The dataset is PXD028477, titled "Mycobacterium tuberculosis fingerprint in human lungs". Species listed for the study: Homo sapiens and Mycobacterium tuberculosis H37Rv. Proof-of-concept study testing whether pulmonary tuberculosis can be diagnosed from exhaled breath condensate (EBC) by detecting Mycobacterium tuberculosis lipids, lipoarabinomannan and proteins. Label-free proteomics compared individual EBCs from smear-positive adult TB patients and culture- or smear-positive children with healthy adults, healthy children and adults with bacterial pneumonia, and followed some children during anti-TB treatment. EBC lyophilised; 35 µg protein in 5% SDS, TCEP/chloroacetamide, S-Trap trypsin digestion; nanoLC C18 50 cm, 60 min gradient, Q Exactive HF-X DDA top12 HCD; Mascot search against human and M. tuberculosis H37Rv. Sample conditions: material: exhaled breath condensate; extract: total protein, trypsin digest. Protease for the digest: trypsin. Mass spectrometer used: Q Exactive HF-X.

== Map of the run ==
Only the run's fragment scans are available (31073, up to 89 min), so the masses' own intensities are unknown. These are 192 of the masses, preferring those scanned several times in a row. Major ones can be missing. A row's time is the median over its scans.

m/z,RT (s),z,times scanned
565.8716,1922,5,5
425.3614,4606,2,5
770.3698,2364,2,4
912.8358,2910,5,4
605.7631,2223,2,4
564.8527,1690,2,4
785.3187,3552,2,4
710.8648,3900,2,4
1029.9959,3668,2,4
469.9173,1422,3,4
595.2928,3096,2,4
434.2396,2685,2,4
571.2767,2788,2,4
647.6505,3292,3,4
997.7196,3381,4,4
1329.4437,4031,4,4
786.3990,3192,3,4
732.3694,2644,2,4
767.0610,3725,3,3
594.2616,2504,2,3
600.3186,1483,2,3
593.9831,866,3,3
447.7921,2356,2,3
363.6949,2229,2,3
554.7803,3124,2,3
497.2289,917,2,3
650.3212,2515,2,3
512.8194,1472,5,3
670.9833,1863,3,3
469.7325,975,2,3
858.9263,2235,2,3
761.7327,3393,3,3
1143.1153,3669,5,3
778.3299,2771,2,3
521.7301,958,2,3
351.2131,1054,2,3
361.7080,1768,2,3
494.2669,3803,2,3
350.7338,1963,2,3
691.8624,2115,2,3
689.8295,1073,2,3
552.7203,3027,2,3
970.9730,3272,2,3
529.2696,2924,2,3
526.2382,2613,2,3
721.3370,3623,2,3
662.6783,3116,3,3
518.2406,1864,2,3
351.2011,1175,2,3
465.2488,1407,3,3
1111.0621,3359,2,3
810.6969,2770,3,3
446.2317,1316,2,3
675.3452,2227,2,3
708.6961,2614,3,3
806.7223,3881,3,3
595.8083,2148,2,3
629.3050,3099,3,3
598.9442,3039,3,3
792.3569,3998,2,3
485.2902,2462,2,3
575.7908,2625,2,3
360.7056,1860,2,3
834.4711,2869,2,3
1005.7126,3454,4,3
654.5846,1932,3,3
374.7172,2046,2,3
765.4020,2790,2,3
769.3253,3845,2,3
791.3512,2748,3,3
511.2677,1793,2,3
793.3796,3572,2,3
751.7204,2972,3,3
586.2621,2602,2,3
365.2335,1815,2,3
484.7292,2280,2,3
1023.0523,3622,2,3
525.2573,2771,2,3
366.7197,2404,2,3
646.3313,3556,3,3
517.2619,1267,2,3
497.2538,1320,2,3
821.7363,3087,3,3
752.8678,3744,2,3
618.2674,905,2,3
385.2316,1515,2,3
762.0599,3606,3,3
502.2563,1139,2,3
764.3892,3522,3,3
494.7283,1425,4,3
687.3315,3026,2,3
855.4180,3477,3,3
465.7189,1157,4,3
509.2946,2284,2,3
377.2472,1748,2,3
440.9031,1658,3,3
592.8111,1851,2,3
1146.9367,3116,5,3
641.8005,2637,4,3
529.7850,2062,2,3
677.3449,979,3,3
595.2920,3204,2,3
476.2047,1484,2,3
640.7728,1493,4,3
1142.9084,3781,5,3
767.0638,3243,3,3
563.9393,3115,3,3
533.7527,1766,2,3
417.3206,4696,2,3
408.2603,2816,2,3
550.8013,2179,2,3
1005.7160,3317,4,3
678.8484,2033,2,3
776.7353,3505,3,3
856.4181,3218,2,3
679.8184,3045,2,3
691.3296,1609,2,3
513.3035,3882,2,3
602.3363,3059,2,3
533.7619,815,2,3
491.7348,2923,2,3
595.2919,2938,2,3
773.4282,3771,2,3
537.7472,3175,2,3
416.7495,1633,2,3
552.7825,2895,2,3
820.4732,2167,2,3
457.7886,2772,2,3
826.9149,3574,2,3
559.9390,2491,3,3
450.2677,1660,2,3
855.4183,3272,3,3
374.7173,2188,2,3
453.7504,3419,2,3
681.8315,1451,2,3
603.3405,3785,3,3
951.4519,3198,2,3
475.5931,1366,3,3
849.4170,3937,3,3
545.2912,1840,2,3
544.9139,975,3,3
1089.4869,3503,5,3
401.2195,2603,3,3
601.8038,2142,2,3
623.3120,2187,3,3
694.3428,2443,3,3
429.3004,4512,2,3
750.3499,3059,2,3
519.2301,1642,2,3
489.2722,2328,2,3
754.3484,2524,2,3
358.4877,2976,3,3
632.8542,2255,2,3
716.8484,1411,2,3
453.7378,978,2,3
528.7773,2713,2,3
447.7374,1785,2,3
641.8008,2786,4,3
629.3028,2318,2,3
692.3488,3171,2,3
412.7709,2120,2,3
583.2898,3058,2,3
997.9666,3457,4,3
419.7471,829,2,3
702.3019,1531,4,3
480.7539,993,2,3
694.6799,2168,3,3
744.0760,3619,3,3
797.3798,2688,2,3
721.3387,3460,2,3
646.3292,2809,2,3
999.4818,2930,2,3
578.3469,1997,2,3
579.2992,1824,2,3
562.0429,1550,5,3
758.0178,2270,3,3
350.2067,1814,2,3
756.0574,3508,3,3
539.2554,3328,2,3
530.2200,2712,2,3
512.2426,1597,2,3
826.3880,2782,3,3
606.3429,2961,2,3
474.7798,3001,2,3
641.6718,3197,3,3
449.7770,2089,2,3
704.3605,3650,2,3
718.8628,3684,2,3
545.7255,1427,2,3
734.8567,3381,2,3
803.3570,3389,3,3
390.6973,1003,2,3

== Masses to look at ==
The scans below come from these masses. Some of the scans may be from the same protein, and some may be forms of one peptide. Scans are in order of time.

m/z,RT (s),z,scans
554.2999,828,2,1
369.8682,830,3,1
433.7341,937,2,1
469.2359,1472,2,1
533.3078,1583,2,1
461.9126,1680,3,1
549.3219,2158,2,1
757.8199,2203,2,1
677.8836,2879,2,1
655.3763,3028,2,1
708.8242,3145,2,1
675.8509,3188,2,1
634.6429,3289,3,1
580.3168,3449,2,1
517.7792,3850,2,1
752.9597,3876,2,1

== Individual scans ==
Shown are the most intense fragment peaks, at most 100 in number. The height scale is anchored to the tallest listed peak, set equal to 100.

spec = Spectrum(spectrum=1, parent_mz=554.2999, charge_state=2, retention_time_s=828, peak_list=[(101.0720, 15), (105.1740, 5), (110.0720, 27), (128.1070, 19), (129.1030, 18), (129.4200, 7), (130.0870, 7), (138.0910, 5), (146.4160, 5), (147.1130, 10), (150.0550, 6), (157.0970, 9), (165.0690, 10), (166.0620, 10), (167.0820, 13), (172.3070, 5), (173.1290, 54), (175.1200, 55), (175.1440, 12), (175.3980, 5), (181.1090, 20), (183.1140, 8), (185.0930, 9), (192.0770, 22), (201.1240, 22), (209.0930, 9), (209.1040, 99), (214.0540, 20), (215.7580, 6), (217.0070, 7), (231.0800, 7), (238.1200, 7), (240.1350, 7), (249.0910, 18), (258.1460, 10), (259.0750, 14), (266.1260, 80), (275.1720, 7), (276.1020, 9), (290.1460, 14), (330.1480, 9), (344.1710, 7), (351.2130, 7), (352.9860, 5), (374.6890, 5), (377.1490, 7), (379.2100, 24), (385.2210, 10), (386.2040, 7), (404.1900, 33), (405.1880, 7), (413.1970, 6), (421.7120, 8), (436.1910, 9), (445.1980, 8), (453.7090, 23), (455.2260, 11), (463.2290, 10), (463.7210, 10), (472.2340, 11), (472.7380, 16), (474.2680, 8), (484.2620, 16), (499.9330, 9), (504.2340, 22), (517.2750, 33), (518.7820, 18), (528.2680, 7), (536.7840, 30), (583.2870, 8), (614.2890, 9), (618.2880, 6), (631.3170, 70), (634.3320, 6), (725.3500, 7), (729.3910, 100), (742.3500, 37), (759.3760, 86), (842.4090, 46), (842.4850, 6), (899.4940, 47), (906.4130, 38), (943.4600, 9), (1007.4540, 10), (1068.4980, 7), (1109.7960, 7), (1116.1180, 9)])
Sequence: AHGLPSAAQQK
Est. probability: 0.99
From: Nucleoid-associated protein EspR (espR, P9WJB7, Mycobacterium tuberculosis)
Assignments: y7 729.3910 | b2 209.1040 | b3 266.1260 | y9 899.4940 | imm. H 110.0720 | b4 379.2100 | a2 181.1090 | y10^2 518.7820 | y1-H2O 129.1030 | b10-NH3^2 472.7380 | imm. Q 101.0720 | PSAAQ internal 455.2260 | y1 147.1130 | y3-H2O 385.2210 | y2-NH3 258.1460 | y4 474.2680 | PSAAQQ internal 583.2870 | a4 351.2130 | y2 275.1720 | y1-NH3 130.0870 | y3-NH3 386.2040 | b7 634.3320
Probably mixed in: VTM[Oxidation]QNLNDR, charge 2, m/z 553.77; its peaks: y1 175.1200 | b2 201.1240 | y2 290.1460 | y3 404.1900 | y4 517.2750 | y5 631.3170 | y6 759.3760 | y7 906.4130 | y8 1007.4540

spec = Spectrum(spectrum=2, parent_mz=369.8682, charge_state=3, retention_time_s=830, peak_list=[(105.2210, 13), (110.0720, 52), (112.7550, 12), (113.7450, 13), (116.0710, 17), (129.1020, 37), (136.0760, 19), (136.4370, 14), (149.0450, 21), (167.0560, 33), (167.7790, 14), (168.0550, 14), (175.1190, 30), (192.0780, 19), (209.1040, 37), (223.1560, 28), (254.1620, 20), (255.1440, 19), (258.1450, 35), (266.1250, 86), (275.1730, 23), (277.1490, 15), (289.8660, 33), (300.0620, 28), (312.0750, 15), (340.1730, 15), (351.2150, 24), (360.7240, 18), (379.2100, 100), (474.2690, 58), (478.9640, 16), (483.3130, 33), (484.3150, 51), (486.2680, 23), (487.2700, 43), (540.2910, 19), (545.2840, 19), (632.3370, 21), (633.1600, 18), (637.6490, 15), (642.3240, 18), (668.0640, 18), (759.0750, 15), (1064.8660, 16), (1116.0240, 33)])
The same neutral mass as scan 1, at another charge and at about the same time. The peaks in common include that scan's b2, b3, b4, y2 and y4.
Sequence: AHGLPSAAQQK
Est. probability: 0.99
From: Nucleoid-associated protein EspR (espR, P9WJB7, Mycobacterium tuberculosis)
Assignments: b4 379.2100 | b3 266.1250 | y4 474.2690 | imm. H 110.0720 | y1-H2O 129.1020 | b2 209.1040 | y2-NH3 258.1450 | a4 351.2150 | y2 275.1730 | y6 632.3370 | b6-H2O 545.2840

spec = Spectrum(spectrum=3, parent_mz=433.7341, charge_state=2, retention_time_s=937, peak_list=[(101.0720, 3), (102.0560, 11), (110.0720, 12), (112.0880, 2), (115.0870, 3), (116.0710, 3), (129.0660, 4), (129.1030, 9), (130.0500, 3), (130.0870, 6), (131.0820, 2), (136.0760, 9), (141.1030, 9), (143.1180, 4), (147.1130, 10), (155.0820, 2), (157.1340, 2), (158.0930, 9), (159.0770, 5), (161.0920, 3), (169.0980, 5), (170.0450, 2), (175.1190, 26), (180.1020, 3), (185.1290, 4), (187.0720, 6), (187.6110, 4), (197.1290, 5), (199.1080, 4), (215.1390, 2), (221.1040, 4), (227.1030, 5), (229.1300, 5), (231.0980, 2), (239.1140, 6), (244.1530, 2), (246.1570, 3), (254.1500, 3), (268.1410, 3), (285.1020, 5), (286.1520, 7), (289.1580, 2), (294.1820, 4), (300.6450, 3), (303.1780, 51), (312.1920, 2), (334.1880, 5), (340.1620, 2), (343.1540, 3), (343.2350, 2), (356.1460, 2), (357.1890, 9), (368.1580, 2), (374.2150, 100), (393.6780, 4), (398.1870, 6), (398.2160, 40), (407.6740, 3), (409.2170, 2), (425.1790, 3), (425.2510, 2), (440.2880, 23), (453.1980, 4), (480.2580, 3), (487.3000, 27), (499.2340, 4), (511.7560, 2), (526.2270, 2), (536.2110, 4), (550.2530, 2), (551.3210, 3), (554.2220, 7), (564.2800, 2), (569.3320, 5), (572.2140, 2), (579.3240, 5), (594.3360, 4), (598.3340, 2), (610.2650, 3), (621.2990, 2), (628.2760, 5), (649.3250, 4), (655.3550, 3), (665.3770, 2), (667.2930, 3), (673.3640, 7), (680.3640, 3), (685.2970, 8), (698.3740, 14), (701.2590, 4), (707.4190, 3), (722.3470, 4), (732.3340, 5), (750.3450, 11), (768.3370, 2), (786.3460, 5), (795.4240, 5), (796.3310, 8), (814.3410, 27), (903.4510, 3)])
Sequence: APEEPPVK
Est. probability: 0.99
From: Uncharacterized membrane protein Rv3760 (Rv3760, O69726, Mycobacterium tuberculosis)
Assignments: y7^2 398.2160 | y4 440.2880 | y6 698.3740 | imm. E 102.0560 | y1 147.1130 | a2 141.1030 | y1-H2O 129.1030 | y1-NH3 130.0870 | b2 169.0980 | y5 569.3320 | y7 795.4240 | y5-H2O 551.3210 | y6-H2O 680.3640 | y3 343.2350

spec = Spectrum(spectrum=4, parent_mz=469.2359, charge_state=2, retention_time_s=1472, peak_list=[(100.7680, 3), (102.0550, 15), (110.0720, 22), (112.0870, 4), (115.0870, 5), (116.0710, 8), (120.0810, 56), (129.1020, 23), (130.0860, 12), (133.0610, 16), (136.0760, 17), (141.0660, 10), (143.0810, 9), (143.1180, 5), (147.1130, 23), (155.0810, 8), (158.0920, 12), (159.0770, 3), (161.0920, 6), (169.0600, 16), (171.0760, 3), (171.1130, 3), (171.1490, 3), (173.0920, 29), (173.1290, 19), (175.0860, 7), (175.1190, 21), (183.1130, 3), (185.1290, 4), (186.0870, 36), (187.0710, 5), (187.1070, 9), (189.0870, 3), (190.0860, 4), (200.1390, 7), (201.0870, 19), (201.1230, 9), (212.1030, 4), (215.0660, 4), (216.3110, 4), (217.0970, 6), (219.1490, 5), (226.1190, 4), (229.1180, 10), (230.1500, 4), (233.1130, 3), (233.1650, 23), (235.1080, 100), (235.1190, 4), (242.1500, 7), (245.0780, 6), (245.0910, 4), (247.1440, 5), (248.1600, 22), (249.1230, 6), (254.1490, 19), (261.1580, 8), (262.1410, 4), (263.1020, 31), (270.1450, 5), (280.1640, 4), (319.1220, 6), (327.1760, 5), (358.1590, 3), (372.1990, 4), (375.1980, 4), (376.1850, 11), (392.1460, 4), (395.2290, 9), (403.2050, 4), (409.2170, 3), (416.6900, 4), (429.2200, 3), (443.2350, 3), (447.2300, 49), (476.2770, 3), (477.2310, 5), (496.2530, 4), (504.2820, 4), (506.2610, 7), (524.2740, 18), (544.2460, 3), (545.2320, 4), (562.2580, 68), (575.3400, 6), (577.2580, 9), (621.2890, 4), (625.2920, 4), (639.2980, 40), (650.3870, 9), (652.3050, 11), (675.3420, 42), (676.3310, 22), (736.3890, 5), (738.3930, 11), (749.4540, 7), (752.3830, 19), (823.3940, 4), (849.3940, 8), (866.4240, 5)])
Sequence: ANIDEFTK
Est. probability: 0.99
From: Propanal dehydrogenase (CoA-propanoylating) (hsaG, P9WQH3, Mycobacterium tuberculosis)
Assignments: imm. F 120.0810 | y5 639.2980 | b2 186.0870 | y1 147.1130 | y1-H2O 129.1020 | y2 248.1600 | y6 752.3830 | y4 524.2740 | b2-NH3 169.0600 | imm. E 102.0550 | y1-NH3 130.0860 | a2 158.0920 | y3 395.2290 | y7-NH3 849.3940 | y4-H2O 506.2610 | y7 866.4240 | y5-H2O 621.2890 | y2-H2O 230.1500 | DEF internal 392.1460 | IDE internal 358.1590

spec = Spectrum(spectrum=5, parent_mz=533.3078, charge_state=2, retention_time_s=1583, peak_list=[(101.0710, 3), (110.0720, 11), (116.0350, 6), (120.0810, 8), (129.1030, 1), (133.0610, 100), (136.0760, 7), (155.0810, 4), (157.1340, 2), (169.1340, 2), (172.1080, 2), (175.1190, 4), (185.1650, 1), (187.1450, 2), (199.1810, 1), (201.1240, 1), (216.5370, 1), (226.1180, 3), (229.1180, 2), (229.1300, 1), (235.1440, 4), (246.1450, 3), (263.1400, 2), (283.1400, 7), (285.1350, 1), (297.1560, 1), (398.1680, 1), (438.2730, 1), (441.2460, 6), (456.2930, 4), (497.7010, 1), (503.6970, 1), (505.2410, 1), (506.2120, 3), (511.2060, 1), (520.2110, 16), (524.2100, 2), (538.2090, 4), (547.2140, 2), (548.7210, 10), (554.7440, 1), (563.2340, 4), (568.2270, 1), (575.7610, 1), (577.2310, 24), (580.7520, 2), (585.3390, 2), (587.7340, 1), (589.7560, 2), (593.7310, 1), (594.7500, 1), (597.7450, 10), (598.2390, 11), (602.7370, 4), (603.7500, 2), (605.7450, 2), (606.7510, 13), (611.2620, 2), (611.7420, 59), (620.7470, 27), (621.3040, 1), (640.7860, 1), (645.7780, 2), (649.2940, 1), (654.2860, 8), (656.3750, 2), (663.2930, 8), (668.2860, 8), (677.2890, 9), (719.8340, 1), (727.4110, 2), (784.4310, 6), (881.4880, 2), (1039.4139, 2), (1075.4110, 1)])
Sequence: AIPGAAEPIAR
Est. probability: 0.90
From: Probable integral membrane protein (Rv1140, O06540, Mycobacterium tuberculosis)
Assignments: y8 784.4310 | y9^2 441.2460 | y1 175.1190 | y4 456.2930 | a2 157.1340 | y9 881.4880 | y6 656.3750 | y7 727.4110 | y5 585.3390 | y2-NH3 229.1300

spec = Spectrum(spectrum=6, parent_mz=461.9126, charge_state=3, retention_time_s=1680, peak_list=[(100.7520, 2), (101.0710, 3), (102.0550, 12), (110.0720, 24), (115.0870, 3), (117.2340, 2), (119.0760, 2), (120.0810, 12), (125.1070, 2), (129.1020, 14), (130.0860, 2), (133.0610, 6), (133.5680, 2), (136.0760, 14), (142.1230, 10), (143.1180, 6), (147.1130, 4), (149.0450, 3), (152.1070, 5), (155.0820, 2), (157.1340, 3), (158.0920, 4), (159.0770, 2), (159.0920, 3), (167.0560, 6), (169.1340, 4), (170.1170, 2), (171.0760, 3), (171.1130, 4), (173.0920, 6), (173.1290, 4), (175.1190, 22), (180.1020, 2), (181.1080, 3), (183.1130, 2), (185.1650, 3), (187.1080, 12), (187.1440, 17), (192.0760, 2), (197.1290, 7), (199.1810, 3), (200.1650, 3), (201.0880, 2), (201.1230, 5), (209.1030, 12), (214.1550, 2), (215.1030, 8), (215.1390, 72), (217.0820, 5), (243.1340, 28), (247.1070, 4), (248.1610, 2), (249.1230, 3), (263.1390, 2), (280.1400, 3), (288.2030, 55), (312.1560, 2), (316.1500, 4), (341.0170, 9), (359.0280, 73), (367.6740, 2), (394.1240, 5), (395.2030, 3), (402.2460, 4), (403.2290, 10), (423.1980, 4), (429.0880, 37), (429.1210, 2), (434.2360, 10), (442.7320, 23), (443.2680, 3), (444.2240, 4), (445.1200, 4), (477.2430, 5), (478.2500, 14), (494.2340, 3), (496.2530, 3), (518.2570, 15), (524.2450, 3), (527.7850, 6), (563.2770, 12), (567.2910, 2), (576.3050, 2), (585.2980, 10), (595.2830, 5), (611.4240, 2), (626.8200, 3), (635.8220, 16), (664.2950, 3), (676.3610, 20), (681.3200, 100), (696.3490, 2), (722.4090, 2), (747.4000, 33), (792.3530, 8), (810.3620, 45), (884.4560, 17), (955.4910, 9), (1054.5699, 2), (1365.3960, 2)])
Sequence: LTDVAHAIETGTR
Est. probability: 0.99
From: Methionine aminopeptidase 1 (map-1, P9WK21, Mycobacterium tuberculosis)
Assignments: b2 215.1390 | y7 747.4000 | imm. H 110.0720 | y8^2 442.7320 | y1 175.1190 | y6 676.3610 | a2 187.1440 | y8 884.4560 | y12^2 635.8220 | y9^2 478.2500 | y5 563.2770 | imm. E 102.0550 | y11^2 585.2980 | y4 434.2360 | y9 955.4910 | b2-H2O 197.1290 | y10^2 527.7850 | DVAH internal 423.1980 | y1-NH3 158.0920 | TDV internal 316.1500 | AHA internal 280.1400 | y12-H2O^2 626.8200 | b3-H2O 312.1560 | y10 1054.5699
Probably mixed in: LEYDDLR, charge 2, m/z 462.23; its peaks: b2 243.1340 | y2 288.2030 | y3 403.2290 | y4 518.2570 | y5 681.3200 | y6 810.3620

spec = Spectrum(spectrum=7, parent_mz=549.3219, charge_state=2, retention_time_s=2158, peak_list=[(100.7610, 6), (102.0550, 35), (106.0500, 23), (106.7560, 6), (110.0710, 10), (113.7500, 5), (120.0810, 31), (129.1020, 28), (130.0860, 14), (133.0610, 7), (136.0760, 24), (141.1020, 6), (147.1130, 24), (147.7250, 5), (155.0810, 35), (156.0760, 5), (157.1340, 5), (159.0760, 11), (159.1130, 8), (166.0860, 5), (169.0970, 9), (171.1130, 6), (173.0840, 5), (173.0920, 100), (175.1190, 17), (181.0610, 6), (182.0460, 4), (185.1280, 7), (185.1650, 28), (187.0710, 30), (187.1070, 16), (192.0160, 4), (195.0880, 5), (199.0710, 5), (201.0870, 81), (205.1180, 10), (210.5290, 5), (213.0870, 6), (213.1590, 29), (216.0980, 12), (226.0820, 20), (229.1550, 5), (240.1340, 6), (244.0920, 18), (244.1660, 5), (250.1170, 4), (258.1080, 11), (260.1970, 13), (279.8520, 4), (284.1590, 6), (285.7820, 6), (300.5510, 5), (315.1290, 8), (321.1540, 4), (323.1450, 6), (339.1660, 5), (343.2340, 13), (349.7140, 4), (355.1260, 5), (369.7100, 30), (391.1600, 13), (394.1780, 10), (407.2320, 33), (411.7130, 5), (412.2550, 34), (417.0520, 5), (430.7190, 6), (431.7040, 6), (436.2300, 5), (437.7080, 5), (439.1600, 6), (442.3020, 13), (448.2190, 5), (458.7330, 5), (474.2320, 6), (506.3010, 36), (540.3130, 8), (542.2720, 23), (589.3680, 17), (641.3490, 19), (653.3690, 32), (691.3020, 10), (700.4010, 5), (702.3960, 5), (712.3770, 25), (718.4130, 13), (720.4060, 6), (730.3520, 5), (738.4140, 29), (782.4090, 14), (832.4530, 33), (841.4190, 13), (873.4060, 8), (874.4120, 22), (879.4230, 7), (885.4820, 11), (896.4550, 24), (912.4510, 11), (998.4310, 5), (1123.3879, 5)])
Sequence: IVFPTGAPPAK
Est. probability: 0.90
From: Putative lipoprotein LpqT (lpqT, P9WK59, Mycobacterium tuberculosis)
Assignments: y4 412.2550 | imm. F 120.0810 | y8^2 369.7100 | y8 738.4140 | b2 213.1590 | y1-H2O 129.1020 | a2 185.1650 | y1 147.1130 | y1-NH3 130.0860 | y9 885.4820 | y6 540.3130 | y8-H2O 720.4060

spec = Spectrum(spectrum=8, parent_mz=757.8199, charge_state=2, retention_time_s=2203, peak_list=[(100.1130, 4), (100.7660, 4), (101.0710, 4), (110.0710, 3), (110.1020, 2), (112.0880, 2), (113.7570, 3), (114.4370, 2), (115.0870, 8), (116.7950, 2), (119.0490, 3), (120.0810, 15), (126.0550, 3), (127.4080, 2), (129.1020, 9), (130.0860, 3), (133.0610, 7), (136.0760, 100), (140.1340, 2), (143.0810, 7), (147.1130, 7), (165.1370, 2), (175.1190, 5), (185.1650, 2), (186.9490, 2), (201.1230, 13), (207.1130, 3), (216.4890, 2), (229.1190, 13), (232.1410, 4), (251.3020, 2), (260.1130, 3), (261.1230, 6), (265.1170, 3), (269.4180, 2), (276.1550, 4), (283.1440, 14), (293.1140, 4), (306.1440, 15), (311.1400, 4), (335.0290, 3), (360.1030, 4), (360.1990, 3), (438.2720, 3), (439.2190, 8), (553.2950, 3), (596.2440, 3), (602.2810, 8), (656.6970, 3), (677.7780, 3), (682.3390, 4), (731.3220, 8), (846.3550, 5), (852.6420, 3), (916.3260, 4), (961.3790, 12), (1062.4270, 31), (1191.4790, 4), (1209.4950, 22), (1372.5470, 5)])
Sequence: AAYFTDDEYYEK
Est. probability: 0.99
From: Nucleoid-associated protein EspR (espR, P9WJB7, Mycobacterium tuberculosis)
Assignments: imm. Y 136.0760 | y8 1062.4270 | y9 1209.4950 | imm. F 120.0810 | b3 306.1440 | YF-CO internal 283.1440 | y7 961.3790 | y1-H2O 129.1020 | y3 439.2190 | y4 602.2810 | a2 115.0870 | y5 731.3220 | b2 143.0810 | y1 147.1130 | y6 846.3550 | y10 1372.5470 | EY internal 293.1140 | YF internal 311.1400 | y2 276.1550 | y9-H2O 1191.4790 | DDE internal 360.1030 | y10-H2O^2 677.7780 | y1-NH3 130.0860 | y9-H2O^2 596.2440 | EY-CO internal 265.1170

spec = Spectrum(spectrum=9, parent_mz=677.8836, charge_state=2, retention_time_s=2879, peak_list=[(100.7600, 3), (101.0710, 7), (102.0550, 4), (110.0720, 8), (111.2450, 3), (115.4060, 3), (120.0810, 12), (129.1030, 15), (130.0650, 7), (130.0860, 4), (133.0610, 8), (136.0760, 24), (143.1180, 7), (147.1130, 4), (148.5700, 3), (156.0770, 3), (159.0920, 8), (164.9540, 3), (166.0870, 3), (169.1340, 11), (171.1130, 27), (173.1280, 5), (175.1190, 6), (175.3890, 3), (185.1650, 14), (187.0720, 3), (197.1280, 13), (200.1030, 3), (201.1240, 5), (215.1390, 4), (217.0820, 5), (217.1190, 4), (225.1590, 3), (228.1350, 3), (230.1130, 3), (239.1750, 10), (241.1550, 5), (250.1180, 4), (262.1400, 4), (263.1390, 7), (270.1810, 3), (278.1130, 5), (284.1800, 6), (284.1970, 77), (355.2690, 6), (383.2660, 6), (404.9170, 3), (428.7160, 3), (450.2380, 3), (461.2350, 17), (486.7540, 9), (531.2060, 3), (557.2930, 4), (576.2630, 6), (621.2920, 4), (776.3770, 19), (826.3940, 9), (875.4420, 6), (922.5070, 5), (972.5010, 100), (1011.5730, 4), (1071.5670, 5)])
Sequence: GLLVPVVTDAQDK
Est. probability: 0.99
From: Dihydrolipoyllysine-residue acyltransferase component of branched-chain alpha-ketoacid dehydrogenase complex (bkdC, O06159, Mycobacterium tuberculosis)
Assignments: y9 972.5010 | b3 284.1970 | b2 171.1130 | y7 776.3770 | y4 461.2350 | y1-H2O 129.1030 | VP internal 197.1280 | VP-CO internal 169.1340 | y9^2 486.7540 | imm. Q 101.0710 | a2 143.1180 | b4 383.2660 | y5 576.2630 | a4 355.2690 | y8 875.4420 | y10 1071.5670 | VT-CO internal 173.1280 | VT internal 201.1240 | TD internal 217.0820 | y1 147.1130 | y1-NH3 130.0860 | y2 262.1400 | DA internal 187.0720 | AQ internal 200.1030

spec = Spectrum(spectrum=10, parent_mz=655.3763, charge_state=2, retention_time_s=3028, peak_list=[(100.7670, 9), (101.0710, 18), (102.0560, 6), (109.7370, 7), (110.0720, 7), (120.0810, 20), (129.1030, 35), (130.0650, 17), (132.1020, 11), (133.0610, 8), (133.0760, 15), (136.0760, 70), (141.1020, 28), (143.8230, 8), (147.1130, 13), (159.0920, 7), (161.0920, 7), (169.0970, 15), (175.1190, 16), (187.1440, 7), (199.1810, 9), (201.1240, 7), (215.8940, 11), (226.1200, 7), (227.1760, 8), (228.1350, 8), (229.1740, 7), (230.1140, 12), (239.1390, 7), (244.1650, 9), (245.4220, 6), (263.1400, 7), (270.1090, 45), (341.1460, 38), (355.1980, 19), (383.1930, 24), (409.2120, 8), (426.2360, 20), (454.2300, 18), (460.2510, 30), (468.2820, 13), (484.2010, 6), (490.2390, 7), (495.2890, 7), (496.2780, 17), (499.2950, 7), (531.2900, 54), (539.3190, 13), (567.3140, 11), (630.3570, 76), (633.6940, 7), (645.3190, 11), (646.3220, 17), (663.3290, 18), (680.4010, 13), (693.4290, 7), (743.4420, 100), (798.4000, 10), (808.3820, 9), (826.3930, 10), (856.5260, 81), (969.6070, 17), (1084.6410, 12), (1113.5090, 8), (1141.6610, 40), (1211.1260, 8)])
Sequence: APGDLLLVAPTSR
Est. probability: 0.99
From: Uncharacterized membrane protein Rv3691 (Rv3691, O69659, Mycobacterium tuberculosis)
Assignments: y7 743.4420 | y8 856.5260 | y6 630.3570 | y5 531.2900 | PGD internal 270.1090 | y11 1141.6610 | b4 341.1460 | y4 460.2510 | a2 141.1020 | PGDL internal 383.1930 | a5 426.2360 | b5 454.2300 | y9 969.6070 | PGDLL internal 496.2780 | y1 175.1190 | b2 169.0970 | b7 680.4010 | a6 539.3190 | y10 1084.6410 | b6 567.3140 | LL-CO internal 199.1810 | LL internal 227.1760 | b3 226.1200

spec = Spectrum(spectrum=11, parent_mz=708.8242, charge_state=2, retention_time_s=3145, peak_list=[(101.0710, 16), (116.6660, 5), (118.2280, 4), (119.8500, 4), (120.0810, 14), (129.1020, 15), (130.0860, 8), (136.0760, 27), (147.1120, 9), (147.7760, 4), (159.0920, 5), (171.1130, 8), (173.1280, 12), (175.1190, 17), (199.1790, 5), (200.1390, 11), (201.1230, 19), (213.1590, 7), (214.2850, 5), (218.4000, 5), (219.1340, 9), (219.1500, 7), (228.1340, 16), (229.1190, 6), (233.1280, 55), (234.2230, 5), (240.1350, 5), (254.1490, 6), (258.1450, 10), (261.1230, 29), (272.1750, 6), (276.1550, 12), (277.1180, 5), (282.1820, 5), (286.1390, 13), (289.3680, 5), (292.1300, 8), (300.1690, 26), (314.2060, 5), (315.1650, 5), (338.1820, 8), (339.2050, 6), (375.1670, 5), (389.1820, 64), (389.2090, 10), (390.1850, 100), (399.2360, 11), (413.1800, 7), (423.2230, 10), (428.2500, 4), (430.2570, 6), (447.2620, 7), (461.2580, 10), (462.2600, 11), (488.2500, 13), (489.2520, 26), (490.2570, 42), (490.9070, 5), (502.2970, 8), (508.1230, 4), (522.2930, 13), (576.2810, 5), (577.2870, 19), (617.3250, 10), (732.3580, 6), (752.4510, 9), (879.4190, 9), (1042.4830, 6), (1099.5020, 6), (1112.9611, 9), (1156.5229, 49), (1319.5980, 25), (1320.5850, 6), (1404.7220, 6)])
Sequence: PYGGYFDDIVDR
Est. probability: 0.99
From: NADH-quinone oxidoreductase subunit C (nuoC, P9WJH3, Mycobacterium tuberculosis)
Assignments: a2 233.1280 | y10 1156.5229 | b2 261.1230 | imm. Y 136.0760 | y11 1319.5980 | y1 175.1190 | imm. F 120.0810 | y5 617.3250 | y3 389.2090 | y7 879.4190 | y4 502.2970 | y8 1042.4830 | y6 732.3580 | y9 1099.5020 | b4 375.1670

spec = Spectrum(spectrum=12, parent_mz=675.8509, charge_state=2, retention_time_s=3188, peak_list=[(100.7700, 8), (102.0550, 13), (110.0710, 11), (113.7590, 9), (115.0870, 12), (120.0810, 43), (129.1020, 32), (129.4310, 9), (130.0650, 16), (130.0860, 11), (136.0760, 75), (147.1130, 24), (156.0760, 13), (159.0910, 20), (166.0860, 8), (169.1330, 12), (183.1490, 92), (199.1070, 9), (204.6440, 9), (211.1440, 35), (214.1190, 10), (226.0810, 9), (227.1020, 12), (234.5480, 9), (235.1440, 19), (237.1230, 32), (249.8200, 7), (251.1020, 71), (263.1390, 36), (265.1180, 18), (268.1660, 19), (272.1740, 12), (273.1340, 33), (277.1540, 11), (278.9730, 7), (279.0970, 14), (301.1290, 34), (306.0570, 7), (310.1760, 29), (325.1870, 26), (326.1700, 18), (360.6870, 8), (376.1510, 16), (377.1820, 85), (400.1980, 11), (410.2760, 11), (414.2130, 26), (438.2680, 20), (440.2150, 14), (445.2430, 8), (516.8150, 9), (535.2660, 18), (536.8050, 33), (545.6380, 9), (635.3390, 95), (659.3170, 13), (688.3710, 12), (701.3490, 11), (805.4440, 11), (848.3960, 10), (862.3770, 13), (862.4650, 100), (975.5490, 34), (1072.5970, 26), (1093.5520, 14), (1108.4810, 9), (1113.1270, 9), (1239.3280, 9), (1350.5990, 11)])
Sequence: DYPLGGIPVEYK
Est. probability: 0.99
From: NADH-quinone oxidoreductase subunit C (nuoC, P9WJH3, Mycobacterium tuberculosis)
Assignments: y8 862.4650 | y5 635.3390 | imm. Y 136.0760 | a2 251.1020 | y9 975.5490 | y10^2 536.8050 | y1-H2O 129.1020 | y2 310.1760 | PLGG internal 325.1870 | y10 1072.5970 | y1 147.1130 | PLGGI internal 438.2680 | PLG internal 268.1660 | PVE internal 326.1700 | b3 376.1510 | b2 279.0970 | imm. E 102.0550 | y7 805.4440 | y1-NH3 130.0860

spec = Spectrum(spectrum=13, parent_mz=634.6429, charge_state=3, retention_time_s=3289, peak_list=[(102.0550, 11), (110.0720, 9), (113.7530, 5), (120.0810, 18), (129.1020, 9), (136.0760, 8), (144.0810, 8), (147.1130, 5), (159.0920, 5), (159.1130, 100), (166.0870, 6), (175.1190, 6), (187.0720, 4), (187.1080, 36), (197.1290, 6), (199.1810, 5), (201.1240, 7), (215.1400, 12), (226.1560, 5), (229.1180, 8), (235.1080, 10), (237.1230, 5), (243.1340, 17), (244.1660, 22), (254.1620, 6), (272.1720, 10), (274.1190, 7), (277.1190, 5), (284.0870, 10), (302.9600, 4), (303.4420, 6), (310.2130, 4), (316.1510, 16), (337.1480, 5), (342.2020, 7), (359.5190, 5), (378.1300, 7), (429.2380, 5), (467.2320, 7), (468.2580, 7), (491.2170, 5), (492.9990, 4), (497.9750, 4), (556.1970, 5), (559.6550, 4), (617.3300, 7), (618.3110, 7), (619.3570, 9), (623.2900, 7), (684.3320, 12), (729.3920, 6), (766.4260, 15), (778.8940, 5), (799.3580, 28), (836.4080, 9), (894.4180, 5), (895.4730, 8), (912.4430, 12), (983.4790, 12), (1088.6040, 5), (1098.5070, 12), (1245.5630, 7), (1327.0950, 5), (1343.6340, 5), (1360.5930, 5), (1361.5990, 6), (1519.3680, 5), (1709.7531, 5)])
Sequence: SVELIDFDALDTDSHPK
Est. probability: 0.99
From: Decaprenylphosphoryl-2-keto-beta-D-erythro-pentose reductase (dprE2, P9WGS9, Mycobacterium tuberculosis)
Assignments: a2 159.1130 | b2 187.1080 | y7 799.3580 | y2 244.1660 | imm. F 120.0810 | EL internal 243.1340 | b3 316.1510 | y9 983.4790 | y8 912.4430 | y10 1098.5070 | EL-CO internal 215.1400 | y6 684.3320 | imm. E 102.0550 | imm. H 110.0720 | y1-H2O 129.1020 | VE internal 229.1180 | VE-CO internal 201.1240 | y4 468.2580 | y11^2 623.2900 | VEL internal 342.2020 | DFD internal 378.1300 | y12 M+1 1361.5990 | b4 429.2380 | IDFD internal 491.2170 | y1 147.1130 | y12 1360.5930 | y2-H2O 226.1560 | DA internal 187.0720

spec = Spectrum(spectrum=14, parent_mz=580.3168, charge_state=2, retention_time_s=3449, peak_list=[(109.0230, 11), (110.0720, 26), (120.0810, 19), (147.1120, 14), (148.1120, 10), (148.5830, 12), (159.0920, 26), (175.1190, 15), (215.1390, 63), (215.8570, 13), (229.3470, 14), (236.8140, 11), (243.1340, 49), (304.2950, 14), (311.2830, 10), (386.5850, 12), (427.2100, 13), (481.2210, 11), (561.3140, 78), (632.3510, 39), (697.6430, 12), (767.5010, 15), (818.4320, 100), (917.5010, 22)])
Sequence: ELVWAPAAFR
Est. probability: 0.95
From: Decaprenylphosphoryl-2-keto-beta-D-erythro-pentose reductase (dprE2, P9WGS9, Mycobacterium tuberculosis)
Assignments: y7 818.4320 | y5 561.3140 | a2 215.1390 | b2 243.1340 | y6 632.3510 | imm. W 159.0920 | y8 917.5010 | imm. F 120.0810 | y1 175.1190

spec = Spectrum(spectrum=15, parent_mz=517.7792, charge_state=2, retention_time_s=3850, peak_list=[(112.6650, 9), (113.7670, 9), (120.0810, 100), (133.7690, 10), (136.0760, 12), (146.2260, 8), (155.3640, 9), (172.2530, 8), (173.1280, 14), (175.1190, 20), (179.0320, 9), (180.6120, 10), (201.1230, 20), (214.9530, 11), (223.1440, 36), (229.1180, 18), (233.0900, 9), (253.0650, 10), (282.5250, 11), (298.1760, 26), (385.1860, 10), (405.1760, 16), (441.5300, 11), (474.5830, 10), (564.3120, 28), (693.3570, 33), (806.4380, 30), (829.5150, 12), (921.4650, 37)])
Sequence: LDLEEFLR
Est. probability: 0.99
From: 3'-5' exoribonuclease Rv2179c (Rv2179c, P9WJ73, Mycobacterium tuberculosis) (or a close relative)
Assignments: imm. F 120.0810 | y7 921.4650 | y5 693.3570 | y6 806.4380 | y4 564.3120 | a2 201.1230 | y1 175.1190 | b2 229.1180

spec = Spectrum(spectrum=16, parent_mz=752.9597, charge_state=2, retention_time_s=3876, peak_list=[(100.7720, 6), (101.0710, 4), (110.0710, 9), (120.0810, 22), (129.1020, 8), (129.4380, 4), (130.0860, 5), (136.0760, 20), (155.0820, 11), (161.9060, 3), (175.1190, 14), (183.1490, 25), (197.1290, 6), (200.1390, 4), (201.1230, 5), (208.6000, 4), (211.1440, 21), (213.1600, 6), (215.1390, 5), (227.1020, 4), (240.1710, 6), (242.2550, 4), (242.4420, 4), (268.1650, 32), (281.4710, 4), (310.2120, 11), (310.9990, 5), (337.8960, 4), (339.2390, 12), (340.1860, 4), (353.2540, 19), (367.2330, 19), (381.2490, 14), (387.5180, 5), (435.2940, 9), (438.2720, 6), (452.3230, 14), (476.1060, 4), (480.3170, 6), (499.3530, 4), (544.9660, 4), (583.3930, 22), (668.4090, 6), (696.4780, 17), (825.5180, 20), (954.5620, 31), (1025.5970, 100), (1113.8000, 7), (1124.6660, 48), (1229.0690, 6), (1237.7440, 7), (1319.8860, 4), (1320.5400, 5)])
Sequence: IGPLVAEELPVVIR
Est. probability: 0.99
From: Uncharacterized membrane protein Rv3691 (Rv3691, O69659, Mycobacterium tuberculosis)
Assignments: y9 1025.5970 | y10 1124.6660 | b3 268.1650 | y8 954.5620 | PL-CO internal 183.1490 | y5 583.3930 | PL internal 211.1440 | y7 825.5180 | GPLV internal 367.2330 | a4 353.2540 | y6 696.4780 | a5 452.3230 | y1 175.1190 | b4 381.2490 | PLV internal 310.2120 | GP internal 155.0820 | y11 1237.7440 | b5 480.3170 | LV internal 213.1600 | a3 240.1710 | PV internal 197.1290 | ELP internal 340.1860

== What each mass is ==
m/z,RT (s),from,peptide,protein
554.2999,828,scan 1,AHGLPSAAQQK,espR
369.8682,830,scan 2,AHGLPSAAQQK,espR
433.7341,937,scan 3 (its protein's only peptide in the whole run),APEEPPVK,Rv3760 (rests on one peptide)
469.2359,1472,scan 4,ANIDEFTK,hsaG
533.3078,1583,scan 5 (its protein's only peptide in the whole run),AIPGAAEPIAR,Probable integral membrane protein (O06540) (rests on one peptide)
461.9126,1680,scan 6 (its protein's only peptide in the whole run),LTDVAHAIETGTR,map-1 (rests on one peptide)
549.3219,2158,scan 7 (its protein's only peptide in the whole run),IVFPTGAPPAK,lpqT (rests on one peptide)
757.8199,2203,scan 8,AAYFTDDEYYEK,espR
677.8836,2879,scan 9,GLLVPVVTDAQDK,bkdC
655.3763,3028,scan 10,APGDLLLVAPTSR,Rv3691
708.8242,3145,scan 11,PYGGYFDDIVDR,nuoC
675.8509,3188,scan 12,DYPLGGIPVEYK,nuoC
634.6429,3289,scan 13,SVELIDFDALDTDSHPK,dprE2
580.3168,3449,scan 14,ELVWAPAAFR,dprE2
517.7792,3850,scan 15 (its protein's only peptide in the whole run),LDLEEFLR,Rv2179c (or a close relative) (rests on one peptide)
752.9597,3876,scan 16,IGPLVAEELPVVIR,Rv3691

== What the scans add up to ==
- Scans 1, 2 and 8: 2 peptides of Nucleoid-associated protein EspR (espR, P9WJB7, Mycobacterium tuberculosis). These scans cover residues 72-83 and 106-116 of its 132 residues.
- Scans 10 and 16: 2 peptides of Uncharacterized membrane protein Rv3691 (Rv3691, O69659, Mycobacterium tuberculosis). These scans cover residues 112-124 and 273-286 of its 381 residues.
- Scans 11 and 12: 2 peptides of NADH-quinone oxidoreductase subunit C (nuoC, P9WJH3, Mycobacterium tuberculosis). These scans cover residues 55-66 and 211-222 of its 236 residues.
- Scans 13 and 14: 2 peptides of Decaprenylphosphoryl-2-keto-beta-D-erythro-pentose reductase (dprE2, P9WGS9, Mycobacterium tuberculosis). These scans cover residues 62-78 and 226-235 of its 254 residues.